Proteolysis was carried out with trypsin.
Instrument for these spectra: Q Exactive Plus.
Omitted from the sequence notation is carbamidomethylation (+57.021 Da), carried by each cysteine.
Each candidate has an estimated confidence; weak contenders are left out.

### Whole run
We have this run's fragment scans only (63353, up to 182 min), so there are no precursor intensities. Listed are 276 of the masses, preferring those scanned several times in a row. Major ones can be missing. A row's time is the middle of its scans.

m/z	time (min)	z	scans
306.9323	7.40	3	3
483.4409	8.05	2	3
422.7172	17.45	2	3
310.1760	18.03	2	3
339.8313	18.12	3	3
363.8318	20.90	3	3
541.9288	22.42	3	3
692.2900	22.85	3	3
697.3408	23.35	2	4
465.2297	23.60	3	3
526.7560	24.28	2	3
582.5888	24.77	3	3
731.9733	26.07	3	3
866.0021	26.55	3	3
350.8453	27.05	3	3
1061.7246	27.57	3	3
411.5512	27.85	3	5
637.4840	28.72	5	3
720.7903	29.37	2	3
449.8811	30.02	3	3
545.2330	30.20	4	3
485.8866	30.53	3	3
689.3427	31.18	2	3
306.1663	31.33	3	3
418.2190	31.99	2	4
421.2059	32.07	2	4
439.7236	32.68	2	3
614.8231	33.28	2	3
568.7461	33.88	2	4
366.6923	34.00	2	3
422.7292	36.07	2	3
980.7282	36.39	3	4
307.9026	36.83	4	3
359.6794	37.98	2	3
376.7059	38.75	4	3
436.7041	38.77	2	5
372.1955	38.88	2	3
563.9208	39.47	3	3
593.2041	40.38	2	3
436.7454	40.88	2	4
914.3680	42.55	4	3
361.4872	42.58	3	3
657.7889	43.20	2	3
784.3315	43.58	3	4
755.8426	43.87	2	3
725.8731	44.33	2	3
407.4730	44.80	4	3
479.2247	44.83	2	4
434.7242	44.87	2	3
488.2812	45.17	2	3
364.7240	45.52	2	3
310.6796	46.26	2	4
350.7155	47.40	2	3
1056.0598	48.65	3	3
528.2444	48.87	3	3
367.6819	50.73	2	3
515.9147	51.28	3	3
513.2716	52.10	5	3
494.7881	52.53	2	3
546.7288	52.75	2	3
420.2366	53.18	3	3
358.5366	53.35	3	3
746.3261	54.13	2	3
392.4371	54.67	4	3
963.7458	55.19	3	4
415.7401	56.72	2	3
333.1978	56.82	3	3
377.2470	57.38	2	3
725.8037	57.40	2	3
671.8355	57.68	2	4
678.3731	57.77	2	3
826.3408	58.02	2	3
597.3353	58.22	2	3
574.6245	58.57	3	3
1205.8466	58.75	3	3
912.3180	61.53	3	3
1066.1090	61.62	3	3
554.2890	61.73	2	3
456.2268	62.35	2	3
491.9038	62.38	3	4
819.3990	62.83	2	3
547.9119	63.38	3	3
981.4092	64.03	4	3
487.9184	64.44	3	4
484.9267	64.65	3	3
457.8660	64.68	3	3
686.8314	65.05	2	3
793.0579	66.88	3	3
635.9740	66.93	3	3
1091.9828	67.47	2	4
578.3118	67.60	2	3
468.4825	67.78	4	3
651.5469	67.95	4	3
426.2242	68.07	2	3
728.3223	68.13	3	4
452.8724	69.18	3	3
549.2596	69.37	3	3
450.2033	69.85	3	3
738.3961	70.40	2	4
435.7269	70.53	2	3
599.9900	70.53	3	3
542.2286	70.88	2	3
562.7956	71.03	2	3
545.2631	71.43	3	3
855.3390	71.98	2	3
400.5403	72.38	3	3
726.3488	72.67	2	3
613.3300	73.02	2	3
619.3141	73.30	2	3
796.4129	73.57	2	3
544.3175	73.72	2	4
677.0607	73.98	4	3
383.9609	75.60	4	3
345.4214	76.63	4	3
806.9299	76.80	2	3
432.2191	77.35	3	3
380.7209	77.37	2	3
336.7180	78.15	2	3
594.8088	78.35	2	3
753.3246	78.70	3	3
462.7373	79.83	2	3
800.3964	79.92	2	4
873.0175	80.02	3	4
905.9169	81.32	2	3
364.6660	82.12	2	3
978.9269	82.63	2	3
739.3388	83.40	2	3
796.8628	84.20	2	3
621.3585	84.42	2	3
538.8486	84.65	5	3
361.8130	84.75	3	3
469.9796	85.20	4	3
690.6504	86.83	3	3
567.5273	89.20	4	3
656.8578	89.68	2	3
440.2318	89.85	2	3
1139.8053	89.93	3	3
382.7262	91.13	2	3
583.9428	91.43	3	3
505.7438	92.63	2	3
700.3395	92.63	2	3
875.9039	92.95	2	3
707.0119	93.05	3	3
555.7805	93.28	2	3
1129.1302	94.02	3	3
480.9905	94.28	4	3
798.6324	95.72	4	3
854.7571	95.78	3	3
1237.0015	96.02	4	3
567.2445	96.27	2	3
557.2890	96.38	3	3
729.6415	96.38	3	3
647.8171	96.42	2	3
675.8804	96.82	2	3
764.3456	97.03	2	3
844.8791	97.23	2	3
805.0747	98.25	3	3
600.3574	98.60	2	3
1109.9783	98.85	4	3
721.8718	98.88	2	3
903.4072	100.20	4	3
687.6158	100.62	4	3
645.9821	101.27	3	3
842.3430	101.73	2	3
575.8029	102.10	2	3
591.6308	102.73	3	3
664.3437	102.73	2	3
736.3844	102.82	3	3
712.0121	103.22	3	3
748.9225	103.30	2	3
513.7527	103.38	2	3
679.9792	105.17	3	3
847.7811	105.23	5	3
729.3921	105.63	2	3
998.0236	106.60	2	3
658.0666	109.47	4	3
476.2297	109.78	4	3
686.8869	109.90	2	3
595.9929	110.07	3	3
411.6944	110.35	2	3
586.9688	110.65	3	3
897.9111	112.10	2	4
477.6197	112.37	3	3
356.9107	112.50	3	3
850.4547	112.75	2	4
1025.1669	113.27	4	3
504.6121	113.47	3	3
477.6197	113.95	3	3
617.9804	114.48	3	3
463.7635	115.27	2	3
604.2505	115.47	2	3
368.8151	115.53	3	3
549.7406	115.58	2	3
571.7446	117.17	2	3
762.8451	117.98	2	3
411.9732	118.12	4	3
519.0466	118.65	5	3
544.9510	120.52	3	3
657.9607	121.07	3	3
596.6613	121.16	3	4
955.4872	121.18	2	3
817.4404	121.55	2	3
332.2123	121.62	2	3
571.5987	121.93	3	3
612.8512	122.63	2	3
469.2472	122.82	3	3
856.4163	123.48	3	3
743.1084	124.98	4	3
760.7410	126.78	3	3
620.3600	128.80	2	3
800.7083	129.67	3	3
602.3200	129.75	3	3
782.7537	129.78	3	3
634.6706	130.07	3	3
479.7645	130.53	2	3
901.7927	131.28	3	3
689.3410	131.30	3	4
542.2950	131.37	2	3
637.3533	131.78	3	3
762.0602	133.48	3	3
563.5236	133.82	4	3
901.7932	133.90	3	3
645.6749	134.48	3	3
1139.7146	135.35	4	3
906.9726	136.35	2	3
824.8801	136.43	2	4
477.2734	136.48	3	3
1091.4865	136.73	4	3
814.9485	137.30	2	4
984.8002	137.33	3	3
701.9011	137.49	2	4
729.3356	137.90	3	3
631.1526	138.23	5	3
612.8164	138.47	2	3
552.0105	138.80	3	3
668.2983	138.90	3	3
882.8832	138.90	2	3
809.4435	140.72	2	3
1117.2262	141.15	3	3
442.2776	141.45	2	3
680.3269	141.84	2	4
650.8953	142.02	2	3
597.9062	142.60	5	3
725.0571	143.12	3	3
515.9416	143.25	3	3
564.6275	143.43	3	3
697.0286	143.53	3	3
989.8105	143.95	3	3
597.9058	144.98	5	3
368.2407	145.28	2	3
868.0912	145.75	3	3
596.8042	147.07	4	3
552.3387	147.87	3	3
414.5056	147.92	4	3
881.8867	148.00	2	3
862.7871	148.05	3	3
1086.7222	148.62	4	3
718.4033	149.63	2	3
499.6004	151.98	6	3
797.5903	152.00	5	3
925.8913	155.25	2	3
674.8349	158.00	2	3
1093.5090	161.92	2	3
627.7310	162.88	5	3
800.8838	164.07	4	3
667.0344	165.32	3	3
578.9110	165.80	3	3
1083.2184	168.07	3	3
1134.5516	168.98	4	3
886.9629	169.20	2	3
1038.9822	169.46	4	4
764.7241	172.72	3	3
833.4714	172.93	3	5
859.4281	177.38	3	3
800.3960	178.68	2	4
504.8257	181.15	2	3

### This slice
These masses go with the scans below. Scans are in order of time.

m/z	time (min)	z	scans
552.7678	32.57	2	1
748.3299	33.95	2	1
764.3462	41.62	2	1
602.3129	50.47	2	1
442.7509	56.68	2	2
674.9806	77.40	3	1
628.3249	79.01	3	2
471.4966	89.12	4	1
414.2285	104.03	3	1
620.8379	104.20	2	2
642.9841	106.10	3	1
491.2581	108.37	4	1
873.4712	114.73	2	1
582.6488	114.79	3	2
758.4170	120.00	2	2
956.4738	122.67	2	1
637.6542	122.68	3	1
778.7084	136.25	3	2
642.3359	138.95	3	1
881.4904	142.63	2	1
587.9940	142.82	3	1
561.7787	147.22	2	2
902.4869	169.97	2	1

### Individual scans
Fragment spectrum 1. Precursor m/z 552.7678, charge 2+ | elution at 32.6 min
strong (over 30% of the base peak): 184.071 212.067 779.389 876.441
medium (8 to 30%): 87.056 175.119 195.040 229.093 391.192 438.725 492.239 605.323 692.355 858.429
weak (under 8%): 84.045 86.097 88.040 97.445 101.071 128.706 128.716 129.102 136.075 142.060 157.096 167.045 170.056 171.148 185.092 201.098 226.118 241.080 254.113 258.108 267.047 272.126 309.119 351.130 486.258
Annotated peaks:
y1 +R: 175.119
y3 +SE: 391.192
y4 +T: 492.239
y5 +L: 605.323
y6 +S: 692.355
y7 +S: 779.389
y8 +P: 876.441
y8++: 438.725
b2 +NN: 229.093
y8-H2O: 858.429
b2-NH3: 212.067
b3-NH3: 309.119
a1: 87.056
a2: 201.098
int(PS-CO): 157.096
int(PS): 185.092
int(PSS-H2O): 254.113
int(PSS): 272.126
int(PSSLT): 486.258
immonium E-H2O: 84.045
immonium L/I: 86.097
Possible identities:
1) NNPSSLTSER (prob. 0.99)

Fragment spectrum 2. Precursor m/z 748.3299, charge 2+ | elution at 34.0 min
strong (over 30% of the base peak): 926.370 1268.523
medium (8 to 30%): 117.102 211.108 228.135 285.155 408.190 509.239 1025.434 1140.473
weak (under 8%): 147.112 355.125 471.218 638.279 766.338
Annotated peaks:
y1 +K: 147.112
y3 +CT: 408.190
y4 +T: 509.239
y5 +E: 638.279
y6 +Q: 766.338
y7 +C: 926.370
y8 +V: 1025.434
y9 +D: 1140.473
y11 +GA: 1268.523
b2 +VQ: 228.135
b3 +G: 285.155
b5 +AD: 471.218
b2-NH3: 211.108
Possible identities:
1) VQGADVCQETCTK (prob. 0.99)

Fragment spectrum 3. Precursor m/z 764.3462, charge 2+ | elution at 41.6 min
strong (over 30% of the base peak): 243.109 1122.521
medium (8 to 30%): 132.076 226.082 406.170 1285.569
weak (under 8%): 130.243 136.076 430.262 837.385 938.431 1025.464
Annotated peaks:
y8: 837.385
y9 +T: 938.431
y10 +S: 1025.464
y11 +P: 1122.521
y12 +Y: 1285.569
b2 +NQ: 243.109
b3 +Y: 406.170
b2-NH3: 226.082
immonium Y: 136.076
Possible identities:
1) NQYPSTSGTQGMTR (prob. 0.90)

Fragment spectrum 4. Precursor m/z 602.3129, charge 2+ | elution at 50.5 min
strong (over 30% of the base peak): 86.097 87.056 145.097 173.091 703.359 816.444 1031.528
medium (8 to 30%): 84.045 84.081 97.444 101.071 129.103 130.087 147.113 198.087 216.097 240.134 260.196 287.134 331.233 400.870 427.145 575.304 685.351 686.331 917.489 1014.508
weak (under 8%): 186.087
Annotated peaks:
y1 +K: 147.113
y2 +L: 260.196
y3 +A: 331.233
y5 +DE: 575.304
y6 +Q: 703.359
y7 +I: 816.444
y8 +T: 917.489
y9 +N: 1031.528
b2 +TA: 173.091
b3 +N: 287.134
y1-H2O: 129.103
y1-NH3: 130.087
y6-H2O: 685.351
y6-NH3: 686.331
y9-NH3: 1014.508
a2: 145.097
int(AN): 186.087
int(NT-H2O): 198.087
int(NT): 216.097
immonium E-H2O: 84.045
immonium K-NH3: 84.081
immonium L/I: 86.097
immonium N: 87.056
immonium Q: 101.071
Possible identities:
1) TANTIQDEALK (prob. 0.99)

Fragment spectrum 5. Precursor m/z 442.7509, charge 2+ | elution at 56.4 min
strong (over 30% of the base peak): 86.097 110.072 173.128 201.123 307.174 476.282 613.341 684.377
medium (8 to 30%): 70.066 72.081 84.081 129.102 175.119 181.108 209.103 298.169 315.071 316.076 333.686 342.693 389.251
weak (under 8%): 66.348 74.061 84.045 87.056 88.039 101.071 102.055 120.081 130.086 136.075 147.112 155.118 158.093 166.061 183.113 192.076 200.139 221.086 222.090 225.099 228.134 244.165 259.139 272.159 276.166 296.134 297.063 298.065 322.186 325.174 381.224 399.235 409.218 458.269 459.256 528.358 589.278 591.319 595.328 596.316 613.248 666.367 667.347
Annotated peaks:
y1 +R: 175.119
y2 +T: 276.166
y3 +L: 389.251
y4 +S: 476.282
y5 +H: 613.341
y5++: 307.174
y6 +A: 684.377
y6++: 342.693
y7++ +L: 399.235
b2 +SL: 201.123
b3 +A: 272.159
b4 +H: 409.218
y1-NH3: 158.093
y2-NH3: 259.139
y4-H2O: 458.269
y4-NH3: 459.256
y5-H2O: 595.328
y5-NH3: 596.316
y5-H2O++: 298.169
y6-H2O: 666.367
y6-NH3: 667.347
y6-H2O++: 333.686
b2-H2O: 183.113
b6-H2O: 591.319
a2: 173.128
a3: 244.165
a4: 381.224
int(AH-CO): 181.108
int(AH): 209.103
int(HS): 225.099
int(AHS): 296.134
int(LAH): 322.186
immonium T: 74.061
immonium L/I: 86.097
immonium H: 110.072
Possible identities:
1) SLAHSLTR (prob. 0.99)

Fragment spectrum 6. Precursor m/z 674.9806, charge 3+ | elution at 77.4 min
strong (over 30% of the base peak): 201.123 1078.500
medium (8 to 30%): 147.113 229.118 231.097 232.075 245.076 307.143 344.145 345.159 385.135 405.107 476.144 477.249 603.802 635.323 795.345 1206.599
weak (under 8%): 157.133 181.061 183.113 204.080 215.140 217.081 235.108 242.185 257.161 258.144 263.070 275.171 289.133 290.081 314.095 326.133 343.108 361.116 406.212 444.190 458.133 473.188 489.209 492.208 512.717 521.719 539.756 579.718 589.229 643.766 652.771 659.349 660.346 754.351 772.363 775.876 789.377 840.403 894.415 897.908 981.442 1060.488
Annotated peaks:
y1 +K: 147.113
y2 +C: 307.143
y3 +V: 406.212
y4 +A: 477.249
y6 +GT: 635.323
y7 +C: 795.345
y8 +V: 894.415
y9 +S: 981.442
y10 +P: 1078.500
y10++: 539.756
y11 +K: 1206.599
y11++: 603.802
y12++ +L: 660.346
y14++ +CA: 775.876
y15++ +E: 840.403
y16++ +D: 897.908
b2 +DL: 229.118
b3 +D: 344.145
b4 +E: 473.188
y2-H2O: 289.133
y10-H2O: 1060.488
b3-H2O: 326.133
a2: 201.123
int(CA-CO): 204.080
int(DE-CO): 217.081
int(CA): 232.075
int(LK): 242.185
int(DE): 245.076
int(EC): 290.081
int(ECA-H2O): 343.108
int(CAL): 345.159
int(ECA): 361.116
int(DEC): 405.107
int(PSVC): 444.190
int(DECA): 476.144
Possible identities:
1) DLDECALKPSVCGTAVCK (prob. 0.99)

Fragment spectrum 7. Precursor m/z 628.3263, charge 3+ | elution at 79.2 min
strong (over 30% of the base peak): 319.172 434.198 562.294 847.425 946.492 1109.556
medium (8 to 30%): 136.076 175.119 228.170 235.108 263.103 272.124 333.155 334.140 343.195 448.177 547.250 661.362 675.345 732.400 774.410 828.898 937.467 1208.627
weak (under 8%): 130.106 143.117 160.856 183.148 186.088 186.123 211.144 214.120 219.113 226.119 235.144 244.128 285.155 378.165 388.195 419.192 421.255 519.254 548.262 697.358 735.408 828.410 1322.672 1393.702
Annotated peaks:
y1 +R: 175.119
y3 +SG: 319.172
y4 +D: 434.198
y5 +K: 562.294
y6 +V: 661.362
y7 +A: 732.400
y8 +D: 847.425
y9 +V: 946.492
y10 +Y: 1109.556
y11 +V: 1208.627
y12 +N: 1322.672
y13 +A: 1393.702
y13++: 697.358
y15++ +DF: 828.410
b2 +VK: 228.170
b3 +D: 343.195
b6 +FAN: 675.345
b7 +V: 774.410
b8 +Y: 937.467
b2-NH3: 211.144
int(AN): 186.088
int(NV-CO): 186.123
int(NV): 214.120
int(FA): 219.113
int(DF-CO): 235.108
int(KD): 244.128
int(DF): 263.103
int(ANV): 285.155
int(FAN): 333.155
int(DFA): 334.140
int(YVD): 378.165
immonium Y: 136.076
Possible identities:
1) VKDFANVYVDAVKDSGR (prob. 0.99)

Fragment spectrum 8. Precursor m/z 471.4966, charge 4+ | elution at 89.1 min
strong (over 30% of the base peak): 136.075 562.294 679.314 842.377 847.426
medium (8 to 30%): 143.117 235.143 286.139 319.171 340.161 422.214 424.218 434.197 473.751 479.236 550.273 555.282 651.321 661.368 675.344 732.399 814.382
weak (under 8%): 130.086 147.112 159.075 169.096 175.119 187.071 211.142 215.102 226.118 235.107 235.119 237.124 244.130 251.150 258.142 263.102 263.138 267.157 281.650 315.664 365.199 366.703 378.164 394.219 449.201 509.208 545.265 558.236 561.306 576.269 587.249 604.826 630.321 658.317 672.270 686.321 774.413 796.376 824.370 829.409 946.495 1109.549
Same neutral mass as scan 7, in a different charge state, but 10 min later. Shared peaks include scan 7's y3, y4, y5, y6, y7, y8, y9 and y10.
Annotated peaks:
y1 +R: 175.119
y3 +SG: 319.171
y4 +D: 434.197
y5 +K: 562.294
y5++: 281.650
y6 +V: 661.368
y7 +A: 732.399
y7++: 366.703
y8 +D: 847.426
y8++: 424.218
y9 +V: 946.495
y9++: 473.751
y10 +Y: 1109.549
y10++: 555.282
b5: 561.306
b6 +N: 675.344
b7 +V: 774.413
y5-NH3: 545.265
y8-H2O: 829.409
b2-NH3: 211.142
b4-NH3++: 237.124
b6-NH3: 658.317
int(DA-CO): 159.075
int(DA): 187.071
int(VD): 215.102
int(DF-CO): 235.107
int(VY-CO): 235.143
int(KD): 244.130
int(DF): 263.102
int(VY): 263.138
int(VDA): 286.139
int(YVD): 378.164
int(YVDA): 449.201
immonium Y: 136.075
Possible identities:
1) VKDFANVYVDAVKDSGR (prob. 0.99)

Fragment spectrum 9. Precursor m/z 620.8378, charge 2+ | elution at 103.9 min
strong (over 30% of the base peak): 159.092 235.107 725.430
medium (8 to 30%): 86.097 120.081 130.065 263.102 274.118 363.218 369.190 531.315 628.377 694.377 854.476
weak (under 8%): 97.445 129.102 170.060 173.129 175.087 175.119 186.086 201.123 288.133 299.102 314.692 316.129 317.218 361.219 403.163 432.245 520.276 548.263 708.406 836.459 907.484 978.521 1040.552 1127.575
Annotated peaks:
y1 +R: 175.119
y3 +SV: 361.219
y6 +PAV: 628.377
y6++: 314.692
y7 +P: 725.430
y7++: 363.218
y8 +E: 854.476
y9 +W: 1040.552
y10 +S: 1127.575
b2 +IS: 201.123
y7-NH3: 708.406
y8-H2O: 836.459
b3-H2O: 369.190
a2: 173.129
int(SW): 274.118
int(WE-CO): 288.133
int(WE): 316.129
int(SWE): 403.163
immonium L/I: 86.097
immonium W: 159.092
Possible identities:
1) ISWEPPAVSVR (prob. 0.99)

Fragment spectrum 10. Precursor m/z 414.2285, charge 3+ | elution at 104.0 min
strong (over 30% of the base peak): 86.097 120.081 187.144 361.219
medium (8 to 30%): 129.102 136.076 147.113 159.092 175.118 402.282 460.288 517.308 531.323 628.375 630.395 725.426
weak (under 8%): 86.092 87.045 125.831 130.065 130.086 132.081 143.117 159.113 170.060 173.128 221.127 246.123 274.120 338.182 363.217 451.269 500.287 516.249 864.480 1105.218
Same neutral mass as scan 9, at another charge and at about the same time. Shared peaks include scan 9's y1, y3, y6, y7 and y7++.
Annotated peaks:
y1 +R: 175.118
y3 +SV: 361.219
y4 +V: 460.288
y5 +A: 531.323
y6 +P: 628.375
y7 +P: 725.426
y7++: 363.217
b4: 516.249
a2: 173.128
int(SW-CO): 246.123
int(SW): 274.120
immonium L/I: 86.097
immonium W: 159.092
Possible identities:
1) ISWEPPAVSVR (prob. 0.99)

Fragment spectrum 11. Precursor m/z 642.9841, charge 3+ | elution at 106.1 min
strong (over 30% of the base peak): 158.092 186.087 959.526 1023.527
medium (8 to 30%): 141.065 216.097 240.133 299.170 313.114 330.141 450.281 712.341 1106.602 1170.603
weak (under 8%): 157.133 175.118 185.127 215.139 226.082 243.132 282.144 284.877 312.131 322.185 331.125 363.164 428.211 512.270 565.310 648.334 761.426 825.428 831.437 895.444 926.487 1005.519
Annotated peaks:
y3 +FRK: 450.281
y4 +D: 565.310
y5 +M(ox): 712.341
y6 +I: 825.428
y7 +T: 926.487
y8 +P: 1023.527
y8++: 512.270
y9 +F: 1170.603
b2 +NA: 186.087
b3 +L: 299.170
b4 +E: 428.211
y6-CH4SO: 761.426
y8-CH4SO: 959.526
y8-H2O: 1005.519
y9-CH4SO: 1106.602
b3-NH3: 282.144
a2: 158.092
int(AL-CO): 157.133
int(AL): 185.127
int(TI): 215.139
int(SQ): 216.097
int(LE): 243.132
int(NSQ-H2O): 312.131
int(ENS-H2O): 313.114
int(NSQ): 330.141
int(ENS): 331.125
int(SQF): 363.164
Possible identities:
1) NALENSQFPTIM(ox)DFRK (prob. 0.99)

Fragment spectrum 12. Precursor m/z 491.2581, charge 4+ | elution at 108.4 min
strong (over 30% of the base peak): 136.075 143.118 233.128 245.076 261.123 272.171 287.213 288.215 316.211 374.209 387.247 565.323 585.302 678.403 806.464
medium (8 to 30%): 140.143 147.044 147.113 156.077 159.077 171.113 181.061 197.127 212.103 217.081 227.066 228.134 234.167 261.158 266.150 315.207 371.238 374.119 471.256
Annotated peaks:
y2 +PR: 272.171
y3 +V: 371.238
y5 +GH: 565.323
y6 +I: 678.403
y7 +Q: 806.464
b2 +PY: 261.123
b3 +L: 374.209
b4 +P: 471.256
b5 +N: 585.302
a2: 233.128
int(IG-CO): 143.118
int(IG): 171.113
int(VP): 197.127
int(PN): 212.103
int(DE-CO): 217.081
int(DE-H2O): 227.066
int(VQ): 228.134
int(DE): 245.076
int(DEE): 374.119
immonium Y: 136.075
Possible identities:
1) PYLPNVDEEVQIGHVPR (prob. 0.99)

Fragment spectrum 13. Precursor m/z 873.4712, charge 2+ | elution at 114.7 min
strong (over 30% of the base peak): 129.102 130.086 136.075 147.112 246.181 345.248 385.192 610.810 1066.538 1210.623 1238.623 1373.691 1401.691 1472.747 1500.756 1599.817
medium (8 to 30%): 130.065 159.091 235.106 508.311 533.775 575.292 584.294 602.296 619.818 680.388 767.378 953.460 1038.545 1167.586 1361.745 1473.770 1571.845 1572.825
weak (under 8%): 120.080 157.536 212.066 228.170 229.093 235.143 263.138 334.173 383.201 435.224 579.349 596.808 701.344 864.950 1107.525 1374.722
Annotated peaks:
y1 +K: 147.112
y2 +V: 246.181
y3 +V: 345.248
y4 +Y: 508.311
y5 +A: 579.349
y6 +T: 680.388
y12: 1361.745
b2 +NN: 229.093
b3 +R: 385.192
b7: 767.378
b8 +W: 953.460
b9 +L: 1066.538
b9++: 533.775
b10 +T: 1167.586
b10++: 584.294
b11 +A: 1238.623
b11++: 619.818
b12 +Y: 1401.691
b12++: 701.344
b13 +V: 1500.756
b14 +V: 1599.817
y1-H2O: 129.102
y1-NH3: 130.086
y2-H2O: 228.170
b2-NH3: 212.066
b10-H2O++: 575.292
b11-H2O++: 610.810
a9: 1038.545
a11: 1210.623
a12: 1373.691
precursor-NH3++: 864.950
int(AY): 235.106
int(YV-CO): 235.143
int(YV): 263.138
int(AYV): 334.173
int(TAYV): 435.224
immonium Y: 136.075
immonium W: 159.091
Possible identities:
1) NNRPPSTWLTAYVVK (prob. 0.99)

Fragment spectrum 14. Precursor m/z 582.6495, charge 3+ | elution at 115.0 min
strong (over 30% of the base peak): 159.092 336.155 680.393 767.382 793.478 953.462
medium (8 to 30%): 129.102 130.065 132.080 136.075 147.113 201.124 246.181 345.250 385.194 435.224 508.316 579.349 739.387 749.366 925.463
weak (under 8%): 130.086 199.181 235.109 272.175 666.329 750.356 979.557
The same neutral mass as scan 13, in a different charge state and at about the same time. Shared peaks include that scan's b7, b8, y1, y2, y3, y4, y5 and y6.
Annotated peaks:
y1 +K: 147.113
y2 +V: 246.181
y3 +V: 345.250
y4 +Y: 508.316
y5 +A: 579.349
y6 +T: 680.393
y7 +L: 793.478
y8 +W: 979.557
b3 +NNR: 385.194
b6 +PPS: 666.329
b7 +T: 767.382
b8 +W: 953.462
y1-H2O: 129.102
y1-NH3: 130.086
b7-H2O: 749.366
b7-NH3: 750.356
a7: 739.387
a8: 925.463
int(AY): 235.109
int(TAY): 336.155
int(TAYV): 435.224
immonium Y: 136.075
immonium W: 159.092
Possible identities:
1) NNRPPSTWLTAYVVK (prob. 0.99)

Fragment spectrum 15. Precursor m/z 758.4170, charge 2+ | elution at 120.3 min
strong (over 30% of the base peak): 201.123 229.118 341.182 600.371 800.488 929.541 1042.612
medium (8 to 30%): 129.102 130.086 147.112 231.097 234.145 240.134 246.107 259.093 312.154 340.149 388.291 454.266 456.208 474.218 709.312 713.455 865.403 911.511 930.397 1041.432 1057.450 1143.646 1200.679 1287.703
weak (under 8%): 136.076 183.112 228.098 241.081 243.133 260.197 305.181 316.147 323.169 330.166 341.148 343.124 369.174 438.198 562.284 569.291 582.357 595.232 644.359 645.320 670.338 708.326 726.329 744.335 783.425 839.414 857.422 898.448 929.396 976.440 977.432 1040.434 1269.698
Annotated peaks:
y1 +K: 147.112
y2 +L: 260.197
y3 +K: 388.291
y5 +PD: 600.371
y6 +I: 713.455
y7 +S: 800.488
y9 +LE: 1042.612
y10 +T: 1143.646
y11 +G: 1200.679
y12 +S: 1287.703
y12++: 644.359
b2 +DL: 229.118
b3 +S: 316.147
b5 +GT: 474.218
y1-H2O: 129.102
y1-NH3: 130.086
y5-H2O: 582.357
y8-H2O: 911.511
y12-H2O: 1269.698
b5-H2O: 456.208
b6-H2O: 569.291
b9-H2O: 898.448
a2: 201.123
int(SGT-H2O): 228.098
int(LE): 243.133
int(SGT): 246.107
int(LES-H2O): 312.154
int(LES): 330.166
int(PDK): 341.182
int(IPDK): 454.266
Possible identities:
1) DLSGTLESIPDKLK (prob. 0.99)

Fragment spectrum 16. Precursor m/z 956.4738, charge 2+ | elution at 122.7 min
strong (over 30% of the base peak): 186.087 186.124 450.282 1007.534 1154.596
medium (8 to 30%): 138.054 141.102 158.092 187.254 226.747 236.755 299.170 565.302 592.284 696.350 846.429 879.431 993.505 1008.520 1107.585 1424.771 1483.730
Annotated peaks:
y3 +FRK: 450.282
y4 +D: 565.302
y5 +M: 696.350
y8 +PTI: 1007.534
y9 +F: 1154.596
y12 +NSQ: 1483.730
b2 +NA: 186.087
b3 +L: 299.170
a2: 158.092
Possible identities:
1) NALENSQFPTIMDFRK with an M+1 precursor (prob. 0.99)

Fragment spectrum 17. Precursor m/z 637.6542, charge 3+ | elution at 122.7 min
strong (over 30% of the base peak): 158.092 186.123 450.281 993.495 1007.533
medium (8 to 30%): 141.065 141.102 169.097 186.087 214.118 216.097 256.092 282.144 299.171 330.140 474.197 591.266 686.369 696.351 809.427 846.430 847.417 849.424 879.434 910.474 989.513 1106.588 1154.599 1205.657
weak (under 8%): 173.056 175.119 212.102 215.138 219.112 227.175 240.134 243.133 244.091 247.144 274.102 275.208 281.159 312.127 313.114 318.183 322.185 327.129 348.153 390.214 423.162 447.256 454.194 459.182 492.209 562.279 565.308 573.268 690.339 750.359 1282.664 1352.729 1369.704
Against scan 11, this peptide measures about 15.99 Da lighter. Recurring here: scan 11's b2, b3, y3 and y4. Shifted by that mass: that scan's y5 to 696.351, y6 to 809.427, y8 to 1007.533, y9 to 1154.599.
Annotated peaks:
y3 +FRK: 450.281
y4 +D: 565.308
y5 +M: 696.351
y6 +I: 809.427
y7 +T: 910.474
y8 +P: 1007.533
y9 +F: 1154.599
y10 +Q: 1282.664
y11 +S: 1369.704
b2 +NA: 186.087
b3 +L: 299.171
y8-H2O: 989.513
b3-H2O: 281.159
b3-NH3: 282.144
a2: 158.092
int(TI): 215.138
int(SQ): 216.097
int(LE): 243.133
int(EN): 244.091
int(NSQ): 330.140
int(ENSQ): 459.182
Possible identities:
1) NALENSQFPTIMDFRK (prob. 0.99)
Likely co-fragmented peptide: NVDGTAFVIFGVQDGDKK/3 at m/z 637.33, with b2 214.118, y2 275.208, y4 447.256, y5 562.279, y6 690.339, y8 846.430, y9 993.495, y10 1106.588, y11 1205.657

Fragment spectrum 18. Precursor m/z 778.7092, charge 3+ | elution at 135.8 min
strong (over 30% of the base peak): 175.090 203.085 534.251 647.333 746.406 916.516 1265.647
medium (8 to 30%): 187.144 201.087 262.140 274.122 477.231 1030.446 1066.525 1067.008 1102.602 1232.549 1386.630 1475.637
Annotated peaks:
y2 +DK: 262.140
y4 +SQ: 477.231
y5 +G: 534.251
y6 +L: 647.333
y7 +V: 746.406
y9 +GL: 916.516
y10 +W: 1102.602
y11 +Y: 1265.647
y19++: 1066.525
b2 +AM: 203.085
b3 +A: 274.122
b11: 1232.549
b13 +WG: 1475.637
a2: 175.090
int(AE): 201.087
Possible identities:
1) AMAEETGEHLYWGLVLGSQDK (prob. 0.99)

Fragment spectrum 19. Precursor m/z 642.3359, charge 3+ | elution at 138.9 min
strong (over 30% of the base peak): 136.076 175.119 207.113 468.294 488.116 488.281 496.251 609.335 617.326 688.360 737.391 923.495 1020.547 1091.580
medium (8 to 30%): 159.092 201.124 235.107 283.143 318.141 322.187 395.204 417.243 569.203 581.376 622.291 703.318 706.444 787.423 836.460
Annotated peaks: none made
Possible identities: no reliable match

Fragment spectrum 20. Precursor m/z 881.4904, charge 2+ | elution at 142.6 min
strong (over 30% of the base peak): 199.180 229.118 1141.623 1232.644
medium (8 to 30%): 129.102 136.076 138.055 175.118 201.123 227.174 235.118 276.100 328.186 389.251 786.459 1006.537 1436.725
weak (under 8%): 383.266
Annotated peaks:
y1 +R: 175.118
y6: 786.459
y8 +YG: 1006.537
y10 +PE: 1232.644
y12 +GF: 1436.725
b2 +LI: 227.174
b4 +VG: 383.266
a2: 199.180
immonium Y: 136.076
Possible identities:
1) LIVGFPEYGHTFILR (prob. 0.99)

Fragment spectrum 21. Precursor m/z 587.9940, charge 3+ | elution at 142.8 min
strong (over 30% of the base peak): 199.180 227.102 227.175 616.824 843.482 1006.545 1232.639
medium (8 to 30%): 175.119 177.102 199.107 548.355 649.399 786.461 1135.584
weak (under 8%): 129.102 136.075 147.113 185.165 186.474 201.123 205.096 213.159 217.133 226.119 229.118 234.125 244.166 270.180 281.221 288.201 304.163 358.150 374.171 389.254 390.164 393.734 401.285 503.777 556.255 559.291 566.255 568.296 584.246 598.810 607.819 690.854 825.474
Same neutral mass as scan 20, in a different charge state and at about the same time. Recurring here: scan 20's b2, y1, y6, y8 and y10.
Annotated peaks:
y1 +R: 175.119
y2 +L: 288.201
y3 +I: 401.285
y4 +F: 548.355
y5 +T: 649.399
y6 +H: 786.461
y6++: 393.734
y7 +G: 843.482
y8 +Y: 1006.545
y8++: 503.777
y9 +E: 1135.584
y9++: 568.296
y10 +P: 1232.639
y10++: 616.824
b2 +LI: 227.175
y7-H2O: 825.474
y9-H2O++: 559.291
b11-H2O++: 598.810
a2: 199.180
int(GF-CO): 177.102
int(IV-CO): 185.165
int(PE-CO): 199.107
int(GF): 205.096
int(IV): 213.159
int(PE): 227.102
int(IVG): 270.180
int(VGF): 304.163
int(YGH): 358.150
int(FPE): 374.171
int(PEY): 390.164
int(PEYGH): 584.246
immonium Y: 136.075
Possible identities:
1) LIVGFPEYGHTFILR (prob. 0.99)

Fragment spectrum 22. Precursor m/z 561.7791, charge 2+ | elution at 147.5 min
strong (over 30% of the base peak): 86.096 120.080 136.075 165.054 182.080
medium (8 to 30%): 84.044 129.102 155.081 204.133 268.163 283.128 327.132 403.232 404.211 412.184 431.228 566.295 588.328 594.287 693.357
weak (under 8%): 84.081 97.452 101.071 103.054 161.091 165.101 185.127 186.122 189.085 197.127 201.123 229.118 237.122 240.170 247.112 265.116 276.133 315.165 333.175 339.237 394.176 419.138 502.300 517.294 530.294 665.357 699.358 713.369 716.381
Annotated peaks:
y1 +Y: 182.080
y2 +T: 283.128
b2 +VP: 197.127
b5 +GLY: 530.294
b6 +Y: 693.357
y2-H2O: 265.116
y3-H2O: 412.184
a5: 502.300
int(PG): 155.081
int(PGL): 268.163
int(YY): 327.132
int(PGLY): 431.228
int(PGLYY): 594.287
immonium L/I: 86.096
immonium F: 120.080
immonium Y: 136.075
Possible identities:
1) VPGLYYFTY (prob. 0.98)

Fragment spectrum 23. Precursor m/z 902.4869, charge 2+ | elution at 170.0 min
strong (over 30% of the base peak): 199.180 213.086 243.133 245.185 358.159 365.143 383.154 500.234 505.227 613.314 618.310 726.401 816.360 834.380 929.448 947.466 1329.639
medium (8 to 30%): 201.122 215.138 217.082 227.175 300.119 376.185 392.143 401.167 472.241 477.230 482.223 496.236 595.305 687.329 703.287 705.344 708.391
Annotated peaks:
y2 +LL: 245.185
b2 +IE: 243.133
b3 +D: 358.159
b4 +F: 505.227
b5 +L: 618.310
b6 +S: 705.344
b7 +E: 834.380
b8 +L: 947.466
y2-H2O: 227.175
b6-H2O: 687.329
b8-H2O: 929.448
a2: 215.138
a4: 477.230
int(LS): 201.122
int(PD): 213.086
int(SE): 217.082
int(PDS): 300.119
int(DFL): 376.185
int(EDF): 392.143
int(PDST): 401.167
int(PDSTV): 500.234
int(PDSTVL): 613.314
Possible identities:
1) IEDFLSELPDSTVLLL (prob. 0.99)

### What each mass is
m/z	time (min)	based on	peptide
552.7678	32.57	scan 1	NNPSSLTSER
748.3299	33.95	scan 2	VQGADVCQETCTK
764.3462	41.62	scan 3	NQYPSTSGTQGMTR
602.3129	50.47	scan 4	TANTIQDEALK
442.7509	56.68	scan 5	SLAHSLTR
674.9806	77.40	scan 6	DLDECALKPSVCGTAVCK
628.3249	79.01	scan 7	VKDFANVYVDAVKDSGR
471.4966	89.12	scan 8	VKDFANVYVDAVKDSGR
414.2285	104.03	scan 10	ISWEPPAVSVR
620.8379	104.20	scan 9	ISWEPPAVSVR
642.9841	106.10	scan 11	NALENSQFPTIM(ox)DFRK
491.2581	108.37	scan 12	PYLPNVDEEVQIGHVPR
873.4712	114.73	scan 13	NNRPPSTWLTAYVVK
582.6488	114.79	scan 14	NNRPPSTWLTAYVVK
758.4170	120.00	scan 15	DLSGTLESIPDKLK
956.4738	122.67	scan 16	NALENSQFPTIMDFRK with an M+1 precursor
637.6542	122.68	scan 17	NALENSQFPTIMDFRK
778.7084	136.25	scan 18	AMAEETGEHLYWGLVLGSQDK
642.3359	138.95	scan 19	no label
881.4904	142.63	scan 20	LIVGFPEYGHTFILR
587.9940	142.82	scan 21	LIVGFPEYGHTFILR
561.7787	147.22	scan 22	VPGLYYFTY
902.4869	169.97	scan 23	IEDFLSELPDSTVLLL